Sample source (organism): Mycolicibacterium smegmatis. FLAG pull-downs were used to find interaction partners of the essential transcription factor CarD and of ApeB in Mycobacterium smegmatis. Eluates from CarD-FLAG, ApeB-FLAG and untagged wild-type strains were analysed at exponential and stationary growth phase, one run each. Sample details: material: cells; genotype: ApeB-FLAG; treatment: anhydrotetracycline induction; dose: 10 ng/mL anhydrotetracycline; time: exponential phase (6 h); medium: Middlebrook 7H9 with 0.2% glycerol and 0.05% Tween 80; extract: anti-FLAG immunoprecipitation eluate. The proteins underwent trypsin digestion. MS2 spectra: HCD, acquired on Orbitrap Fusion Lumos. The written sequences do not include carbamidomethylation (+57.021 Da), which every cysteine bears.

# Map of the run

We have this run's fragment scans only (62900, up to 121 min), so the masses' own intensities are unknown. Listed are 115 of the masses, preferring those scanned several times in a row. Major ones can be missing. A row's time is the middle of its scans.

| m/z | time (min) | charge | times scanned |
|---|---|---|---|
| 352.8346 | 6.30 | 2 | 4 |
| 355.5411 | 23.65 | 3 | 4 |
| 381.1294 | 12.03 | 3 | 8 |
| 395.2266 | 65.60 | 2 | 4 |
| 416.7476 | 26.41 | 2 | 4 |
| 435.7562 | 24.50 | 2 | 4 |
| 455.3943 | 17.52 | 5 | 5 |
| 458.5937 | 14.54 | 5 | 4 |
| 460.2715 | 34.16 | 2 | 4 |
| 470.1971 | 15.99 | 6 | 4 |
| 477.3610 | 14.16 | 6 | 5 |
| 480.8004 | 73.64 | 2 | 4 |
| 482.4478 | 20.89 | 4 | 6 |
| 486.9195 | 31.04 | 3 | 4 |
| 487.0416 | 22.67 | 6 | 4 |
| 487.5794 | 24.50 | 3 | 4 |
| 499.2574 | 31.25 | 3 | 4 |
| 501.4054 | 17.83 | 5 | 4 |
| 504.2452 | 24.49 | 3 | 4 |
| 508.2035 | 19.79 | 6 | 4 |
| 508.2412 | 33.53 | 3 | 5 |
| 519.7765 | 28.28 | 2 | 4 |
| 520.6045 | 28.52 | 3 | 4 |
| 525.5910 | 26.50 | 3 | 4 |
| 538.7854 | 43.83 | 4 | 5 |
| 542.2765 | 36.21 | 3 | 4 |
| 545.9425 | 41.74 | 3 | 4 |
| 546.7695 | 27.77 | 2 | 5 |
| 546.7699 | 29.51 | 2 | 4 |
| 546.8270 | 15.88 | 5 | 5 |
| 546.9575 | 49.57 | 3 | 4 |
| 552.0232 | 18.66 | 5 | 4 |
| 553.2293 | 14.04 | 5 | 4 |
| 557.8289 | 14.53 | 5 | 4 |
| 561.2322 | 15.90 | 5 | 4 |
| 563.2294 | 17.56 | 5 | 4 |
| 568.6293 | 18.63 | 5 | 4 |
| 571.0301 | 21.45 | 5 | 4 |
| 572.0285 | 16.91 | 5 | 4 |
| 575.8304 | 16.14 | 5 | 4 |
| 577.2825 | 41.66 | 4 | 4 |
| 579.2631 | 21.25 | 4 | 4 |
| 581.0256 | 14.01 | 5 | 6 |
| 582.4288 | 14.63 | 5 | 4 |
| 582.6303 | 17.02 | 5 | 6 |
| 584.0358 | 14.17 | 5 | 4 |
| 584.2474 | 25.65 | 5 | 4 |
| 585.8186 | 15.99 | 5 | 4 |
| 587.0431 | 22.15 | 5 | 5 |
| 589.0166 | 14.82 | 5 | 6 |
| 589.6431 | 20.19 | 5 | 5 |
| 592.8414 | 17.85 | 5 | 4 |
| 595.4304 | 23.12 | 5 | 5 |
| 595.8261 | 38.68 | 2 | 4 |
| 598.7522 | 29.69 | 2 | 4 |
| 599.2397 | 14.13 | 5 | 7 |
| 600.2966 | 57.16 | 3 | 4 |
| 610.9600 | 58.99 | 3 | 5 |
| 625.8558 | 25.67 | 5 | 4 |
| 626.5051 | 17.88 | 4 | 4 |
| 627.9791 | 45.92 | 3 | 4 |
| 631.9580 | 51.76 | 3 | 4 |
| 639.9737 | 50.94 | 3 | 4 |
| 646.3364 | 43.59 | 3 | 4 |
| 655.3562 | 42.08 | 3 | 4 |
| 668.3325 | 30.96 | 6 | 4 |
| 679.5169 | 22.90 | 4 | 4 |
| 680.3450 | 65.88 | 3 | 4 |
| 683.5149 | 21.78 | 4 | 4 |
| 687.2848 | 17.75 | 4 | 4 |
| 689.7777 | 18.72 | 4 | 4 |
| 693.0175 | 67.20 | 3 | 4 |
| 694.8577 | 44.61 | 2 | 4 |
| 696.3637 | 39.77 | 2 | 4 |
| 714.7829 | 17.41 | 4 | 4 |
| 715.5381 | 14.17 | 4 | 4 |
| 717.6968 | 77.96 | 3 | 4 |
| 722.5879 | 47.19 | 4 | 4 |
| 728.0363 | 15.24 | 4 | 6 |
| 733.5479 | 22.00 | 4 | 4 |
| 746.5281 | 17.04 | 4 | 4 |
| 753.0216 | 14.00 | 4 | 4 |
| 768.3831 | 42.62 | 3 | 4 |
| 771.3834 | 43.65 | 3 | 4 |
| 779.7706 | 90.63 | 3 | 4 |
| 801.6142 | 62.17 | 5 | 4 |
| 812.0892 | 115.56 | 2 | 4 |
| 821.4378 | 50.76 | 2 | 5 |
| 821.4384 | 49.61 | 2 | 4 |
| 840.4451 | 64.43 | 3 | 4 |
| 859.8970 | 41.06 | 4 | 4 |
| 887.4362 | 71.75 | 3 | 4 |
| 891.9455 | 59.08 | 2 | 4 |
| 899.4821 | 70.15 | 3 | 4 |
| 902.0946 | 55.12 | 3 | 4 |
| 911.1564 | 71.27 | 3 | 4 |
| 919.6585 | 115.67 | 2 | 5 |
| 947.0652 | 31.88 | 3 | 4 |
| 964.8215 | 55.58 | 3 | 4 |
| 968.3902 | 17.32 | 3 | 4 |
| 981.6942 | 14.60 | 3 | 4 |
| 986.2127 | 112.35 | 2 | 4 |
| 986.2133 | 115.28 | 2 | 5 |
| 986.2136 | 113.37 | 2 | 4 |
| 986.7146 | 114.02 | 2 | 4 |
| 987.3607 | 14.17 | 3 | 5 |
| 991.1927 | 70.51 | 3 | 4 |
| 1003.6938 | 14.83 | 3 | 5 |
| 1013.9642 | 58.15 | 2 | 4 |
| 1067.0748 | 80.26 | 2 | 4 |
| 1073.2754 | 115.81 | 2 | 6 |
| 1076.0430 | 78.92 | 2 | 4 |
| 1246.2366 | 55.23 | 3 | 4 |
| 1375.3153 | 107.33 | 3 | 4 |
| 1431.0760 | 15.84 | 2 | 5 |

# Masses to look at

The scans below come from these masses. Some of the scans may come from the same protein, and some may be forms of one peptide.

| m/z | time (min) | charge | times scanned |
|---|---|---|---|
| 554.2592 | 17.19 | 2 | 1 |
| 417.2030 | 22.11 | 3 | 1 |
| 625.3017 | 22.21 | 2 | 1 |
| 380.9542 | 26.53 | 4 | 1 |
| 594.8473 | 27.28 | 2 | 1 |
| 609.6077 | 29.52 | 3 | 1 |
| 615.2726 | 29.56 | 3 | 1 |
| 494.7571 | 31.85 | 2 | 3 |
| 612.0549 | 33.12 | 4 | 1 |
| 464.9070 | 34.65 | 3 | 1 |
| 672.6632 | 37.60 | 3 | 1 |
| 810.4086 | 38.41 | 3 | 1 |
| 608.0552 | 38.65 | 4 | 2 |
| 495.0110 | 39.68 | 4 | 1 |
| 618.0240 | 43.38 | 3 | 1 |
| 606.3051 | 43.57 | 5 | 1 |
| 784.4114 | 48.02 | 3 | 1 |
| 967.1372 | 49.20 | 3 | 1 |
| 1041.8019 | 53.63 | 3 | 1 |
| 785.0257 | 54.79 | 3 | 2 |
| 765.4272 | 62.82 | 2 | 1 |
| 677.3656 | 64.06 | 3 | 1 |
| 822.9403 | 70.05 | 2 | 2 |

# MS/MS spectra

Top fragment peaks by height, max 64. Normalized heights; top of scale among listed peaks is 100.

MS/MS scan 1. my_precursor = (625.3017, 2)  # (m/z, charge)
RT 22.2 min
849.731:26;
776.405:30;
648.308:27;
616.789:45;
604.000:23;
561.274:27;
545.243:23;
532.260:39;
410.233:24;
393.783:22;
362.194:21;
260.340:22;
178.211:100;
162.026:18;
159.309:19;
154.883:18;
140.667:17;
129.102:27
Ions assigned: y4 (561.27), y5 (648.31), y6 (776.41), y9²⁺ (532.26), precursor-NH3²⁺ (616.79)
Assignment: WSAEKSWAER
Reliability: high
From: Fatty acid synthase (MSMEI_4637, I7GCU8)

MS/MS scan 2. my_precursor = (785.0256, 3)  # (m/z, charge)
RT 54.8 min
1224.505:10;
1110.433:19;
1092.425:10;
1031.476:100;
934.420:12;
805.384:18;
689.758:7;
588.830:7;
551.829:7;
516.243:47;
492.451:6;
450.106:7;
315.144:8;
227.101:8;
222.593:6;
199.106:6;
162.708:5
Ions assigned: y6 (805.38), y7 (934.42), y8 (1031.48), y8²⁺ (516.24), b3 (315.14), b10 (1110.43), b10-H2O (1092.43), PE-CO internal (199.11), PE internal (227.10)
Assignment: AGWYDTETGELVPECEIVER
Reliability: high
From: Fatty acid synthase (MSMEI_4637, I7GCU8)

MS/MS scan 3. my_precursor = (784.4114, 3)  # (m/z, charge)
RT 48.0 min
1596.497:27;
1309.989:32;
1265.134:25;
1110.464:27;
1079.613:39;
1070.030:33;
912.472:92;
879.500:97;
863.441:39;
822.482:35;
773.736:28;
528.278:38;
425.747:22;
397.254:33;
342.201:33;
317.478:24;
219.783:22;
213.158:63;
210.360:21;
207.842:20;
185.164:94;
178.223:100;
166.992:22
Ions assigned: y3 (397.25), y7 (822.48), y8 (879.50), y10 (1079.61), y17²⁺ (912.47), y19²⁺ (1070.03), b2 (213.16), b3 (342.20), b4 (528.28), a2 (185.16)
Assignment: LVEWVGTEQTESLGPQSIHLK
Reliability: high
From: Fatty acid synthase (MSMEI_4637, I7GCU8)

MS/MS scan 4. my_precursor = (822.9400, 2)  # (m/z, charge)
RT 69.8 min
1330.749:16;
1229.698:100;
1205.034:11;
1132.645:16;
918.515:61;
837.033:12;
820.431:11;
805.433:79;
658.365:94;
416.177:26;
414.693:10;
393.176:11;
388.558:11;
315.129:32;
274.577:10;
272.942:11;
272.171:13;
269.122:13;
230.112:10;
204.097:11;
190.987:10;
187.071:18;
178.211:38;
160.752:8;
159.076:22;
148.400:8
Ions assigned: y2 (272.17), y6 (658.37), y7 (805.43), y8 (918.52), y10 (1132.65), y11 (1229.70), y12 (1330.75), b2 (187.07), b3 (315.13), b4 (416.18), a2 (159.08), QT internal (230.11)
Assignment: DAQTPTLLFPFAAPR
Reliability: very high
From: Fatty acid synthase (MSMEI_4637, I7GCU8)

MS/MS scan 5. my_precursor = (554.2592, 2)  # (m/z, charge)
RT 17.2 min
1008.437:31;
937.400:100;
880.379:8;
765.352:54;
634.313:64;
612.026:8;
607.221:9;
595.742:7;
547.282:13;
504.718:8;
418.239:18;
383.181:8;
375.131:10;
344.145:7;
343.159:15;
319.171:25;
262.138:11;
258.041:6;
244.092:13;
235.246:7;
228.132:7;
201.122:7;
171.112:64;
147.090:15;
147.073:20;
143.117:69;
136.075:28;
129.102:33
Ions assigned: y3 (319.17), y4 (418.24), y5 (547.28), y6 (634.31), y7 (765.35), y7²⁺ (383.18), y8 (880.38), y9 (937.40), y10 (1008.44), y10²⁺ (504.72), b2 (171.11), b3 (228.13), b4 (343.16), a2 (143.12), AGD internal (244.09), AGDM internal (375.13)
Assignment: VAGDMSEVGSR
Reliability: very high
From: Fatty acid synthase (MSMEI_4637, I7GCU8)

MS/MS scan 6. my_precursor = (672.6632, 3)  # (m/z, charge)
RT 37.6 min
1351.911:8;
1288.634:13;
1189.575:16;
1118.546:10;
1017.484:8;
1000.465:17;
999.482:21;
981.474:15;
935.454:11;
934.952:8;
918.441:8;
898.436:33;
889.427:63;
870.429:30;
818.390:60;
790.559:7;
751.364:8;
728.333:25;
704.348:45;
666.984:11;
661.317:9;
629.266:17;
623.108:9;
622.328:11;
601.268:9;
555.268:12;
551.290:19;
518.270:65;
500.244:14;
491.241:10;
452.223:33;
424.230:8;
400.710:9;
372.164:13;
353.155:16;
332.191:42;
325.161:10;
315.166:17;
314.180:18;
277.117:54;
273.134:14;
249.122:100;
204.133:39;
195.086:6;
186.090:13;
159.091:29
Ions assigned: y2 (204.13), y3 (332.19), y4 (518.27), y5 (704.35), y6 (818.39), y7 (889.43), y8 (1017.48), y10 (1189.58), y11 (1288.63), y16²⁺ (870.43), y17²⁺ (934.95), b2 (277.12), b6 (629.27), b7 (728.33), b9 (898.44), b10 (999.48), b10²⁺ (500.24), y3-H2O (314.18), y3-NH3 (315.17), y8-NH3 (1000.47), b10-H2O (981.47), b10-H2O²⁺ (491.24), b11-H2O²⁺ (555.27), a2 (249.12), a6 (601.27), precursor-NH3³⁺ (666.98), GH internal (195.09), GTGH internal (353.16), ANW internal (372.16), W immonium (159.09), y17²⁺ M+1 (935.45)
Assignment: FEGTGHVVATQANWWQGK
Reliability: very high
From: Fatty acid synthase (MSMEI_4637, I7GCU8)

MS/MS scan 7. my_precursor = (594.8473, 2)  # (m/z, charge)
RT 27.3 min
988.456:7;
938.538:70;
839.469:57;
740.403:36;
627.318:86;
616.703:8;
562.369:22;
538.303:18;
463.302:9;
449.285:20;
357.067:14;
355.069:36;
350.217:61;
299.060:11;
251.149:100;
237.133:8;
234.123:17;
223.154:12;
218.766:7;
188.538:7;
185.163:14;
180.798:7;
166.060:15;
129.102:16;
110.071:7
Ions assigned: y6 (627.32), y7 (740.40), y8 (839.47), y9 (938.54), y10²⁺ (538.30), b2 (251.15), b3 (350.22), b4 (449.29), b5 (562.37), a2 (223.15), HV internal (237.13), H immonium (110.07)
Assignment: LHVVLPGSPNR
Reliability: very high
From: Fatty acid synthase (MSMEI_4637, I7GCU8)

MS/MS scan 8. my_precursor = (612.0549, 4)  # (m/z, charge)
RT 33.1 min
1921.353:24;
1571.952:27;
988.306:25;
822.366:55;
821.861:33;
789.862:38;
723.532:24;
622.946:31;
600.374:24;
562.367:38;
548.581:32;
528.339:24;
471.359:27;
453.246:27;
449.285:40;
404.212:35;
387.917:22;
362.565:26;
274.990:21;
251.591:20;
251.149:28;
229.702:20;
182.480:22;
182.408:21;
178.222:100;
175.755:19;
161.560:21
Relative to scan 7, this peptide measures about 1256.51 Da heavier. The peaks in common include that scan's b2, b4 and b5.
Ions assigned: y4 (404.21), y16²⁺ (821.86), b2 (251.15), b4 (449.29), b5 (562.37), y16-CH4SO²⁺ (789.86), y16²⁺ M+1 (822.37)
Assignment: LHVVLPGSPNRGM(ox)FGGDGAYGEAK
Reliability: low
From: Fatty acid synthase (MSMEI_4637, I7GCU8), if the peptide is right

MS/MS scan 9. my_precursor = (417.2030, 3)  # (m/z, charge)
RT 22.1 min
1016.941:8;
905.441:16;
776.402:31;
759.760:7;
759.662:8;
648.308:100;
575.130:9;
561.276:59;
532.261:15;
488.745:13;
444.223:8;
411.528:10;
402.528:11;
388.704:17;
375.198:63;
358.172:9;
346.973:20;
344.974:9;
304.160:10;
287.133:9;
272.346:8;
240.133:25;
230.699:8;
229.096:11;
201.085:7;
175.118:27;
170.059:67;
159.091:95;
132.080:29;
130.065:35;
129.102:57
Same neutral mass as scan 1, at another charge and at about the same time. Shared peaks include scan 1's y4, y5, y6 and y9²⁺.
Ions assigned: y1 (175.12), y2 (304.16), y3 (375.20), y4 (561.28), y5 (648.31), y6 (776.40), y6²⁺ (388.70), y7 (905.44), y8²⁺ (488.75), y9²⁺ (532.26), y2-NH3 (287.13), y3-NH3 (358.17), y7-H2O²⁺ (444.22), precursor-NH3³⁺ (411.53), AE internal (201.09), W immonium (159.09)
Assignment: WSAEKSWAER
Reliability: very high
From: Fatty acid synthase (MSMEI_4637, I7GCU8)

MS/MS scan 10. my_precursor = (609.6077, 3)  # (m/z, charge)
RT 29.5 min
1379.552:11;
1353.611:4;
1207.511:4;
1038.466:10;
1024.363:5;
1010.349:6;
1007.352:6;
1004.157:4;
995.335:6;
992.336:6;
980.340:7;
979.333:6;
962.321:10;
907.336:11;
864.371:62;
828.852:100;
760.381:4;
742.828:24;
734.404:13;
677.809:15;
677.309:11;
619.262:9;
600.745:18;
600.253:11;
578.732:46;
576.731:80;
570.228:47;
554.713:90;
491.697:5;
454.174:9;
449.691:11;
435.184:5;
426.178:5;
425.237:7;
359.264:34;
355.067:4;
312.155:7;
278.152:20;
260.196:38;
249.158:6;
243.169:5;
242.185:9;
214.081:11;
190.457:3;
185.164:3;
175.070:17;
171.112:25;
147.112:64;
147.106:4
Compared with scan 5, this peptide measures about 719.30 Da heavier. The peaks in common include scan 5's b2. Shifted by that mass, divided by the ion's charge: that scan's y3 to 1038.47 (y9 here), y6 to 1353.61 (y12 here), y7²⁺ to 742.83 (y13²⁺ here), y10²⁺ to 864.37 (y16²⁺ here).
Ions assigned: y1 (147.11), y2 (278.15), y9 (1038.47), y12 (1353.61), y12²⁺ (677.31), y13²⁺ (742.83), y15²⁺ (828.85), y16²⁺ (864.37), b2 (171.11), y12²⁺ M+1 (677.81)
Assignment: VAGDMSEVGSRAEMEMK
Reliability: high
From: Fatty acid synthase (MSMEI_4637, I7GCU8)

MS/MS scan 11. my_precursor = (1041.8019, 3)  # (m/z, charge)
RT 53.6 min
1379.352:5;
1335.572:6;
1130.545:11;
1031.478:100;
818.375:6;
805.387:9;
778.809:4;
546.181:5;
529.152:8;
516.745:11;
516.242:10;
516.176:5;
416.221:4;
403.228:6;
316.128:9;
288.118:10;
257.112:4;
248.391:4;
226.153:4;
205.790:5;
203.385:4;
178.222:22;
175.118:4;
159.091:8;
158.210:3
Relative to scan 2, the neutral mass is about 770.33 Da heavier. Shared peaks include that scan's y6, y8 and y8²⁺.
Ions assigned: y1 (175.12), y3 (403.23), y6 (805.39), y8 (1031.48), y8²⁺ (516.24), y9 (1130.55), b2 (316.13), b4 (546.18), PK internal (226.15), ETG internal (288.12), PECE internal (516.18), W immonium (159.09), y8²⁺ M+1 (516.75)
Assignment: WEDDPKAGWYDTETGELVPECEIVER
Reliability: high
From: Fatty acid synthase (MSMEI_4637, I7GCU8)

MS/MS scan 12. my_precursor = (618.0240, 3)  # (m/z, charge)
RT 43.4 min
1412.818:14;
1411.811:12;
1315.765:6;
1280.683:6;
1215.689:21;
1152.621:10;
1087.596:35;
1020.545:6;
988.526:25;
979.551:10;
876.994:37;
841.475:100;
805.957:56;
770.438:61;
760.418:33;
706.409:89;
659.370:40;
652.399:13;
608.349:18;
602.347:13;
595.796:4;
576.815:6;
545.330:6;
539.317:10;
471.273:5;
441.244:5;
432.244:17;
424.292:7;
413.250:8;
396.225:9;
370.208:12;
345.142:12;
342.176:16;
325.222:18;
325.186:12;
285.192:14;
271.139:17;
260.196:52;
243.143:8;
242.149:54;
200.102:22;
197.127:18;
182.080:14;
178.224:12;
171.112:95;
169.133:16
Ions assigned: y2 (260.20), y4 (432.24), y5 (545.33), y6 (602.35), y7 (659.37), y8 (760.42), y10 (988.53), y11 (1087.60), y12 (1215.69), y12²⁺ (608.35), y14 (1411.81), y14²⁺ (706.41), y16²⁺ (770.44), y17²⁺ (805.96), y18²⁺ (841.48), y19²⁺ (876.99), b2 (171.11), b3 (242.15), b5 (370.21), b6 (441.24), b11 (979.55), a6 (413.25), PV-CO internal (169.13), PV internal (197.13), AAG internal (200.10), AAAG internal (271.14), GAPV internal (325.19), PVK internal (325.22), PVKV internal (424.29), PVKVD internal (539.32), PVKVDL internal (652.40), y14 M+1 (1412.82)
Assignment: VAAAGAPVKVDLTGGLGDIK
Reliability: very high
From: Fatty acid synthase (MSMEI_4637, I7GCU8)

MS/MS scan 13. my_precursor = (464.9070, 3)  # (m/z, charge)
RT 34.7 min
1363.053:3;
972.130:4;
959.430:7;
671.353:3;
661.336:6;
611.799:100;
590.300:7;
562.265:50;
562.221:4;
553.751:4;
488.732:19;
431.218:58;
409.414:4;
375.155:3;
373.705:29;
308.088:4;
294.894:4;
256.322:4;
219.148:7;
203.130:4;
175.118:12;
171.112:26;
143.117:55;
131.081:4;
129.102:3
Ions assigned: y1 (175.12), y5 (590.30), y6²⁺ (373.71), y7²⁺ (431.22), y8²⁺ (488.73), y9²⁺ (562.27), y10²⁺ (611.80), y11²⁺ (661.34), b2 (171.11), y8-NH3 (959.43), y9-NH3²⁺ (553.75), a2 (143.12)
Assignment: AVVFDDRWASAR
Reliability: very high
From: Fatty acid synthase (MSMEI_4637, I7GCU8)

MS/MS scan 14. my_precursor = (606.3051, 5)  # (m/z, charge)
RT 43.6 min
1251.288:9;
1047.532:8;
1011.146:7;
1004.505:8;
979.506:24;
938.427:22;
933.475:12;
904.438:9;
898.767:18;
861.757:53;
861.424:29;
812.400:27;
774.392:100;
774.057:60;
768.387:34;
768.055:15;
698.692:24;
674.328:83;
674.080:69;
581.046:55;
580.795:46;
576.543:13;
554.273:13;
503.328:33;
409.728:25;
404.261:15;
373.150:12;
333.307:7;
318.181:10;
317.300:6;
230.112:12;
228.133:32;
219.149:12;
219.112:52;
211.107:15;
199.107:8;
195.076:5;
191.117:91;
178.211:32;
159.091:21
Ions assigned: y3 (404.26), y4 (503.33), y6²⁺ (409.73), y7 (933.48), y9²⁺ (554.27), y18²⁺ (1047.53), y18³⁺ (698.69), y20³⁺ (774.06), y21³⁺ (812.40), y22³⁺ (861.42), b2 (219.11), b3 (318.18), b18²⁺ (1004.51), a2 (191.12), W immonium (159.09), y20³⁺ M+1 (774.39), y22³⁺ M+1 (861.76)
Assignment: AFVQFDPEHTVARPLPDSSDWEVTRK
Reliability: high
From: Fatty acid synthase (MSMEI_4637, I7GCU8)

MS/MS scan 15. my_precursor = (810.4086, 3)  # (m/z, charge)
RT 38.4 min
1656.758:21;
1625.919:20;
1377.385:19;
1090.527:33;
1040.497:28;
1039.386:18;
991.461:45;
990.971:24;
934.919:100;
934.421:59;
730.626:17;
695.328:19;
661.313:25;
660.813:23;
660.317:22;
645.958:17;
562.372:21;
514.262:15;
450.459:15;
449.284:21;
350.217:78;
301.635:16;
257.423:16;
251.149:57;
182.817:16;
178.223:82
Relative to scan 7, this peptide measures about 1240.52 Da heavier. The peaks in common include scan 7's b2, b3, b4 and b5.
Ions assigned: y7 (695.33), y19²⁺ (934.42), y20²⁺ (990.97), y21²⁺ (1040.50), b2 (251.15), b3 (350.22), b4 (449.28), b5 (562.37), y19²⁺ M+1 (934.92)
Assignment: LHVVLPGSPNRGMFGGDGAYGEAK
Reliability: low
From: Fatty acid synthase (MSMEI_4637, I7GCU8), if the peptide is right

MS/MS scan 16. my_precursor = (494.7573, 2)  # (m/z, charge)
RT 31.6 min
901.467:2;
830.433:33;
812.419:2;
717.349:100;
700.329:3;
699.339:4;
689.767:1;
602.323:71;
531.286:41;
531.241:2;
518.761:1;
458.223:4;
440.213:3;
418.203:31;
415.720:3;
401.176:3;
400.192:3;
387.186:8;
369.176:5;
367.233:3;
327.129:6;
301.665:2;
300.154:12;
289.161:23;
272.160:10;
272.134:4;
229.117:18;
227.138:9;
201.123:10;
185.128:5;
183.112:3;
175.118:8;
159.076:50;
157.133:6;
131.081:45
Ions assigned: y1 (175.12), y2 (289.16), y3 (418.20), y4 (531.29), y5 (602.32), y5²⁺ (301.67), y6 (717.35), y7 (830.43), y7²⁺ (415.72), y8 (901.47), b2 (159.08), b3 (272.16), b4 (387.19), b5 (458.22), y2-NH3 (272.13), y3-H2O (400.19), y3-NH3 (401.18), y6-H2O (699.34), y6-NH3 (700.33), y7-H2O (812.42), b4-H2O (369.18), b5-H2O (440.21), a2 (131.08), AL-CO internal (157.13), AL internal (185.13), LD-CO internal (201.12), LD internal (229.12), ALD internal (300.15)
Assignment: SALDALENR
Reliability: very high
From: Fatty acid synthase (MSMEI_4637, I7GCU8)

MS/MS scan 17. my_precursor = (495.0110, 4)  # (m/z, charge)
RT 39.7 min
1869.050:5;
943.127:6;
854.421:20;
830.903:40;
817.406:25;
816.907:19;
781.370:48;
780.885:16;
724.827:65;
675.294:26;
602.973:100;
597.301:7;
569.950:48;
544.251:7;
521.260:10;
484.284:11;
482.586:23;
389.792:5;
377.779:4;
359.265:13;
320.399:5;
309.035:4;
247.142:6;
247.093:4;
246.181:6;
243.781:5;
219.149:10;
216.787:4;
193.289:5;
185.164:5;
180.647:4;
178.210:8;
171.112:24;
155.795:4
Against scan 13, this peptide measures about 584.32 Da heavier. The peaks in common include scan 13's b2. Shifted by that mass, divided by the ion's charge: scan 13's y8²⁺ to 780.89 (y13²⁺ here), y9²⁺ to 854.42 (y14²⁺ here).
Ions assigned: y2 (246.18), y3 (359.27), y12³⁺ (482.59), y13²⁺ (780.89), y14²⁺ (854.42), y14³⁺ (569.95), y15³⁺ (602.97), b2 (171.11), VF-CO internal (219.15), VF internal (247.14)
Assignment: AVVFDDRWASAREDLVK
Reliability: high
From: Fatty acid synthase (MSMEI_4637, I7GCU8)

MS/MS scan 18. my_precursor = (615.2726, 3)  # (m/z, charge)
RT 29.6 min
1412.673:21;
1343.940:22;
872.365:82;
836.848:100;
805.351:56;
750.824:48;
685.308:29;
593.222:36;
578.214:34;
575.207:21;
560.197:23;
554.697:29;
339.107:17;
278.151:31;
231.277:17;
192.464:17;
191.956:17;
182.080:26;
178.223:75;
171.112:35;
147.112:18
Ions assigned: y1 (147.11), y2 (278.15), y12²⁺ (685.31), y13²⁺ (750.82), y15²⁺ (836.85), y16²⁺ (872.37), b2 (171.11)
Assignment: VAGDMSEVGSRAEM(ox)EMK with an M+1 precursor
Reliability: moderate
Other possibilities: VAGDM(ox)SEVGSRAEMEMK with an M+1 precursor - very low
Same sequence; the site is what is uncertain.
From: Fatty acid synthase (MSMEI_4637, I7GCU8)

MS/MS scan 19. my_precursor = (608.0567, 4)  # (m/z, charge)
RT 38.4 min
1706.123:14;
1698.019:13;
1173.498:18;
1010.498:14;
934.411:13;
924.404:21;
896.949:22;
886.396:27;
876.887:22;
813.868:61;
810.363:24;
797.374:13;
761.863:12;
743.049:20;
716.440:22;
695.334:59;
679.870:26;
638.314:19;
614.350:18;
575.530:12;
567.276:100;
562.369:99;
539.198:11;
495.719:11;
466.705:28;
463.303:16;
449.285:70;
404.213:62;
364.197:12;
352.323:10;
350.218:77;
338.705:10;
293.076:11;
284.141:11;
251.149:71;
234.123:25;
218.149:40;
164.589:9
Relative to scan 7, this peptide measures about 1240.52 Da heavier. Recurring here: that scan's b2, b3, b4 and b5.
Ions assigned: y2 (218.15), y4 (404.21), y5 (567.28), y5²⁺ (284.14), y6 (638.31), y7 (695.33), y8 (810.36), y10 (924.40), y16²⁺ (813.87), b2 (251.15), b3 (350.22), b4 (449.29), b5 (562.37), b7 (716.44), b12²⁺ (614.35), b13²⁺ (679.87), y18-H2O²⁺ (876.89)
Assignment: LHVVLPGSPNRGMFGGDGAYGEAK
Reliability: very high
From: Fatty acid synthase (MSMEI_4637, I7GCU8)

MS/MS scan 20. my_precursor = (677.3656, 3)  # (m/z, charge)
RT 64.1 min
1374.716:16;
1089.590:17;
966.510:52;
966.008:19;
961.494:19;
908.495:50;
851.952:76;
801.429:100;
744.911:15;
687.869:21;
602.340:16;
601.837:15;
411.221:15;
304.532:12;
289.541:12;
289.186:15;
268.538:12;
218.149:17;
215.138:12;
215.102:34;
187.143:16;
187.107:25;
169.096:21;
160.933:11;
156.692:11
Ions assigned: y2 (218.15), y3 (289.19), y6 (602.34), y9 (961.49), y10 (1089.59), y11²⁺ (601.84), y13 (1374.72), y13²⁺ (687.87), y16²⁺ (801.43), y17²⁺ (851.95), y18²⁺ (908.50), y19²⁺ (966.01), b2 (215.10), b4-H2O (411.22), a2 (187.11), LT-CO internal (187.14), LT internal (215.14)
Assignment: VDLTGGLGDIKIDMAELAAK
Reliability: very high
From: Fatty acid synthase (MSMEI_4637, I7GCU8)

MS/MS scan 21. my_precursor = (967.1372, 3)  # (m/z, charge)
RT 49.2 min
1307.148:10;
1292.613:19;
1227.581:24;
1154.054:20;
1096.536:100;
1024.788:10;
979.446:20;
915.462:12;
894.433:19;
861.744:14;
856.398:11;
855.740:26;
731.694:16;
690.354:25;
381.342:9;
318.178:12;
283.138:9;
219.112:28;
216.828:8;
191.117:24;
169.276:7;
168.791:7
Ions assigned: y5 (690.35), y8 (979.45), y19²⁺ (1096.54), y20²⁺ (1154.05), y21²⁺ (1227.58), y23³⁺ (894.43), b2 (219.11), b3 (318.18), a2 (191.12)
Assignment: AFVQFDPEHTVARPLPDSSDWEVTR
Reliability: high
From: Fatty acid synthase (MSMEI_4637, I7GCU8)

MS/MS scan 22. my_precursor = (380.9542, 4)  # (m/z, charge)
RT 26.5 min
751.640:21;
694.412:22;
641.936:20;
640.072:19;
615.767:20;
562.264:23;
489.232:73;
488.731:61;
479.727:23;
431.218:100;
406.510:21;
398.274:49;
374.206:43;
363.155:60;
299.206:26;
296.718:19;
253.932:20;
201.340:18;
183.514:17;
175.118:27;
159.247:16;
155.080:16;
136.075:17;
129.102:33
Against scan 13, the neutral mass is about 128.09 Da heavier. The peaks in common include that scan's y1, y7²⁺, y8²⁺ and y9²⁺. Shifted by that mass: that scan's b2 to 299.21 (b3 here).
Ions assigned: y1 (175.12), y7²⁺ (431.22), y8²⁺ (488.73), y9²⁺ (562.26), b3 (299.21), b4 (398.27), y8-H2O²⁺ (479.73), y8²⁺ M+1 (489.23)
Assignment: KAVVFDDRWASAR
Reliability: high
From: Fatty acid synthase (MSMEI_4637, I7GCU8)

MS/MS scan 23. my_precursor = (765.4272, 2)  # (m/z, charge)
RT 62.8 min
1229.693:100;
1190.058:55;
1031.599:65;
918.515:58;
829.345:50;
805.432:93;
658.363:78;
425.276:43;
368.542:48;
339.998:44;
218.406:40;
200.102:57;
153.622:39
Relative to scan 4, the neutral mass is about 115.03 Da lighter. Shared peaks include that scan's y6, y7, y8 and y11. Moved by the same mass: that scan's b3 to 200.10 (b2 here).
Ions assigned: y6 (658.36), y7 (805.43), y8 (918.52), y9 (1031.60), y11 (1229.69), b2 (200.10), PTLL internal (425.28)
Assignment: AQTPTLLFPFAAPR
Reliability: high
From: Fatty acid synthase (MSMEI_4637, I7GCU8)

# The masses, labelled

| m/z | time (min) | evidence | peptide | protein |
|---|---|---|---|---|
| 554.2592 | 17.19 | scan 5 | VAGDMSEVGSR | Fatty acid synthase (I7GCU8) |
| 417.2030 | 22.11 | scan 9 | WSAEKSWAER | Fatty acid synthase (I7GCU8) |
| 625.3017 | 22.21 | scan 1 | WSAEKSWAER | Fatty acid synthase (I7GCU8) |
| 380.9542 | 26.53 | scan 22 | KAVVFDDRWASAR | Fatty acid synthase (I7GCU8) |
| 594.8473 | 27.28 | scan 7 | LHVVLPGSPNR | Fatty acid synthase (I7GCU8) |
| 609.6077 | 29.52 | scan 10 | VAGDMSEVGSRAEMEMK | Fatty acid synthase (I7GCU8) |
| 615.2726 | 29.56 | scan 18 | VAGDMSEVGSRAEM(ox)EMK with an M+1 precursor (site uncertain) | Fatty acid synthase (I7GCU8) |
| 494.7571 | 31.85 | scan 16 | SALDALENR | Fatty acid synthase (I7GCU8) |
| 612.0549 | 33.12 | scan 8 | LHVVLPGSPNRGM(ox)FGGDGAYGEAK (uncertain) | Fatty acid synthase (I7GCU8), if the peptide is right |
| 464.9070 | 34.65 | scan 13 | AVVFDDRWASAR | Fatty acid synthase (I7GCU8) |
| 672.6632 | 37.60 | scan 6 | FEGTGHVVATQANWWQGK | Fatty acid synthase (I7GCU8) |
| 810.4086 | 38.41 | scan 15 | LHVVLPGSPNRGMFGGDGAYGEAK (uncertain) | Fatty acid synthase (I7GCU8), if the peptide is right |
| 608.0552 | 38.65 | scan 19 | LHVVLPGSPNRGMFGGDGAYGEAK | Fatty acid synthase (I7GCU8) |
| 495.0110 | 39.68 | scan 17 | AVVFDDRWASAREDLVK | Fatty acid synthase (I7GCU8) |
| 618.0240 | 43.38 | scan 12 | VAAAGAPVKVDLTGGLGDIK | Fatty acid synthase (I7GCU8) |
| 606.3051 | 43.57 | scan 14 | AFVQFDPEHTVARPLPDSSDWEVTRK | Fatty acid synthase (I7GCU8) |
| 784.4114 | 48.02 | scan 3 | LVEWVGTEQTESLGPQSIHLK | Fatty acid synthase (I7GCU8) |
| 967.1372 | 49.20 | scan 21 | AFVQFDPEHTVARPLPDSSDWEVTR | Fatty acid synthase (I7GCU8) |
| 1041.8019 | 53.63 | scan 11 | WEDDPKAGWYDTETGELVPECEIVER | Fatty acid synthase (I7GCU8) |
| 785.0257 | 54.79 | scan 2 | AGWYDTETGELVPECEIVER | Fatty acid synthase (I7GCU8) |
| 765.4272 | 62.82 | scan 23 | AQTPTLLFPFAAPR | Fatty acid synthase (I7GCU8) |
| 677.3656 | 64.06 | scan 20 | VDLTGGLGDIKIDMAELAAK | Fatty acid synthase (I7GCU8) |
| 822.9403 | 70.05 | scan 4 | DAQTPTLLFPFAAPR | Fatty acid synthase (I7GCU8) |

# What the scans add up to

- Scans 1, 2, 3, 4, 5, 6, 7, 9, 10, 11, 12, 13, 14, 16, 17, 18, 19, 20, 21, 22 and 23: 19 peptides of Fatty acid synthase (MSMEI_4637, I7GCU8). These scans cover residues 2052-2069, 2089-2106, 2209-2261, 2287-2329, 2383-2411, 2504-2529 and 2579-2604 of its 3089 residues. Scans 8 and 15 may belong here too.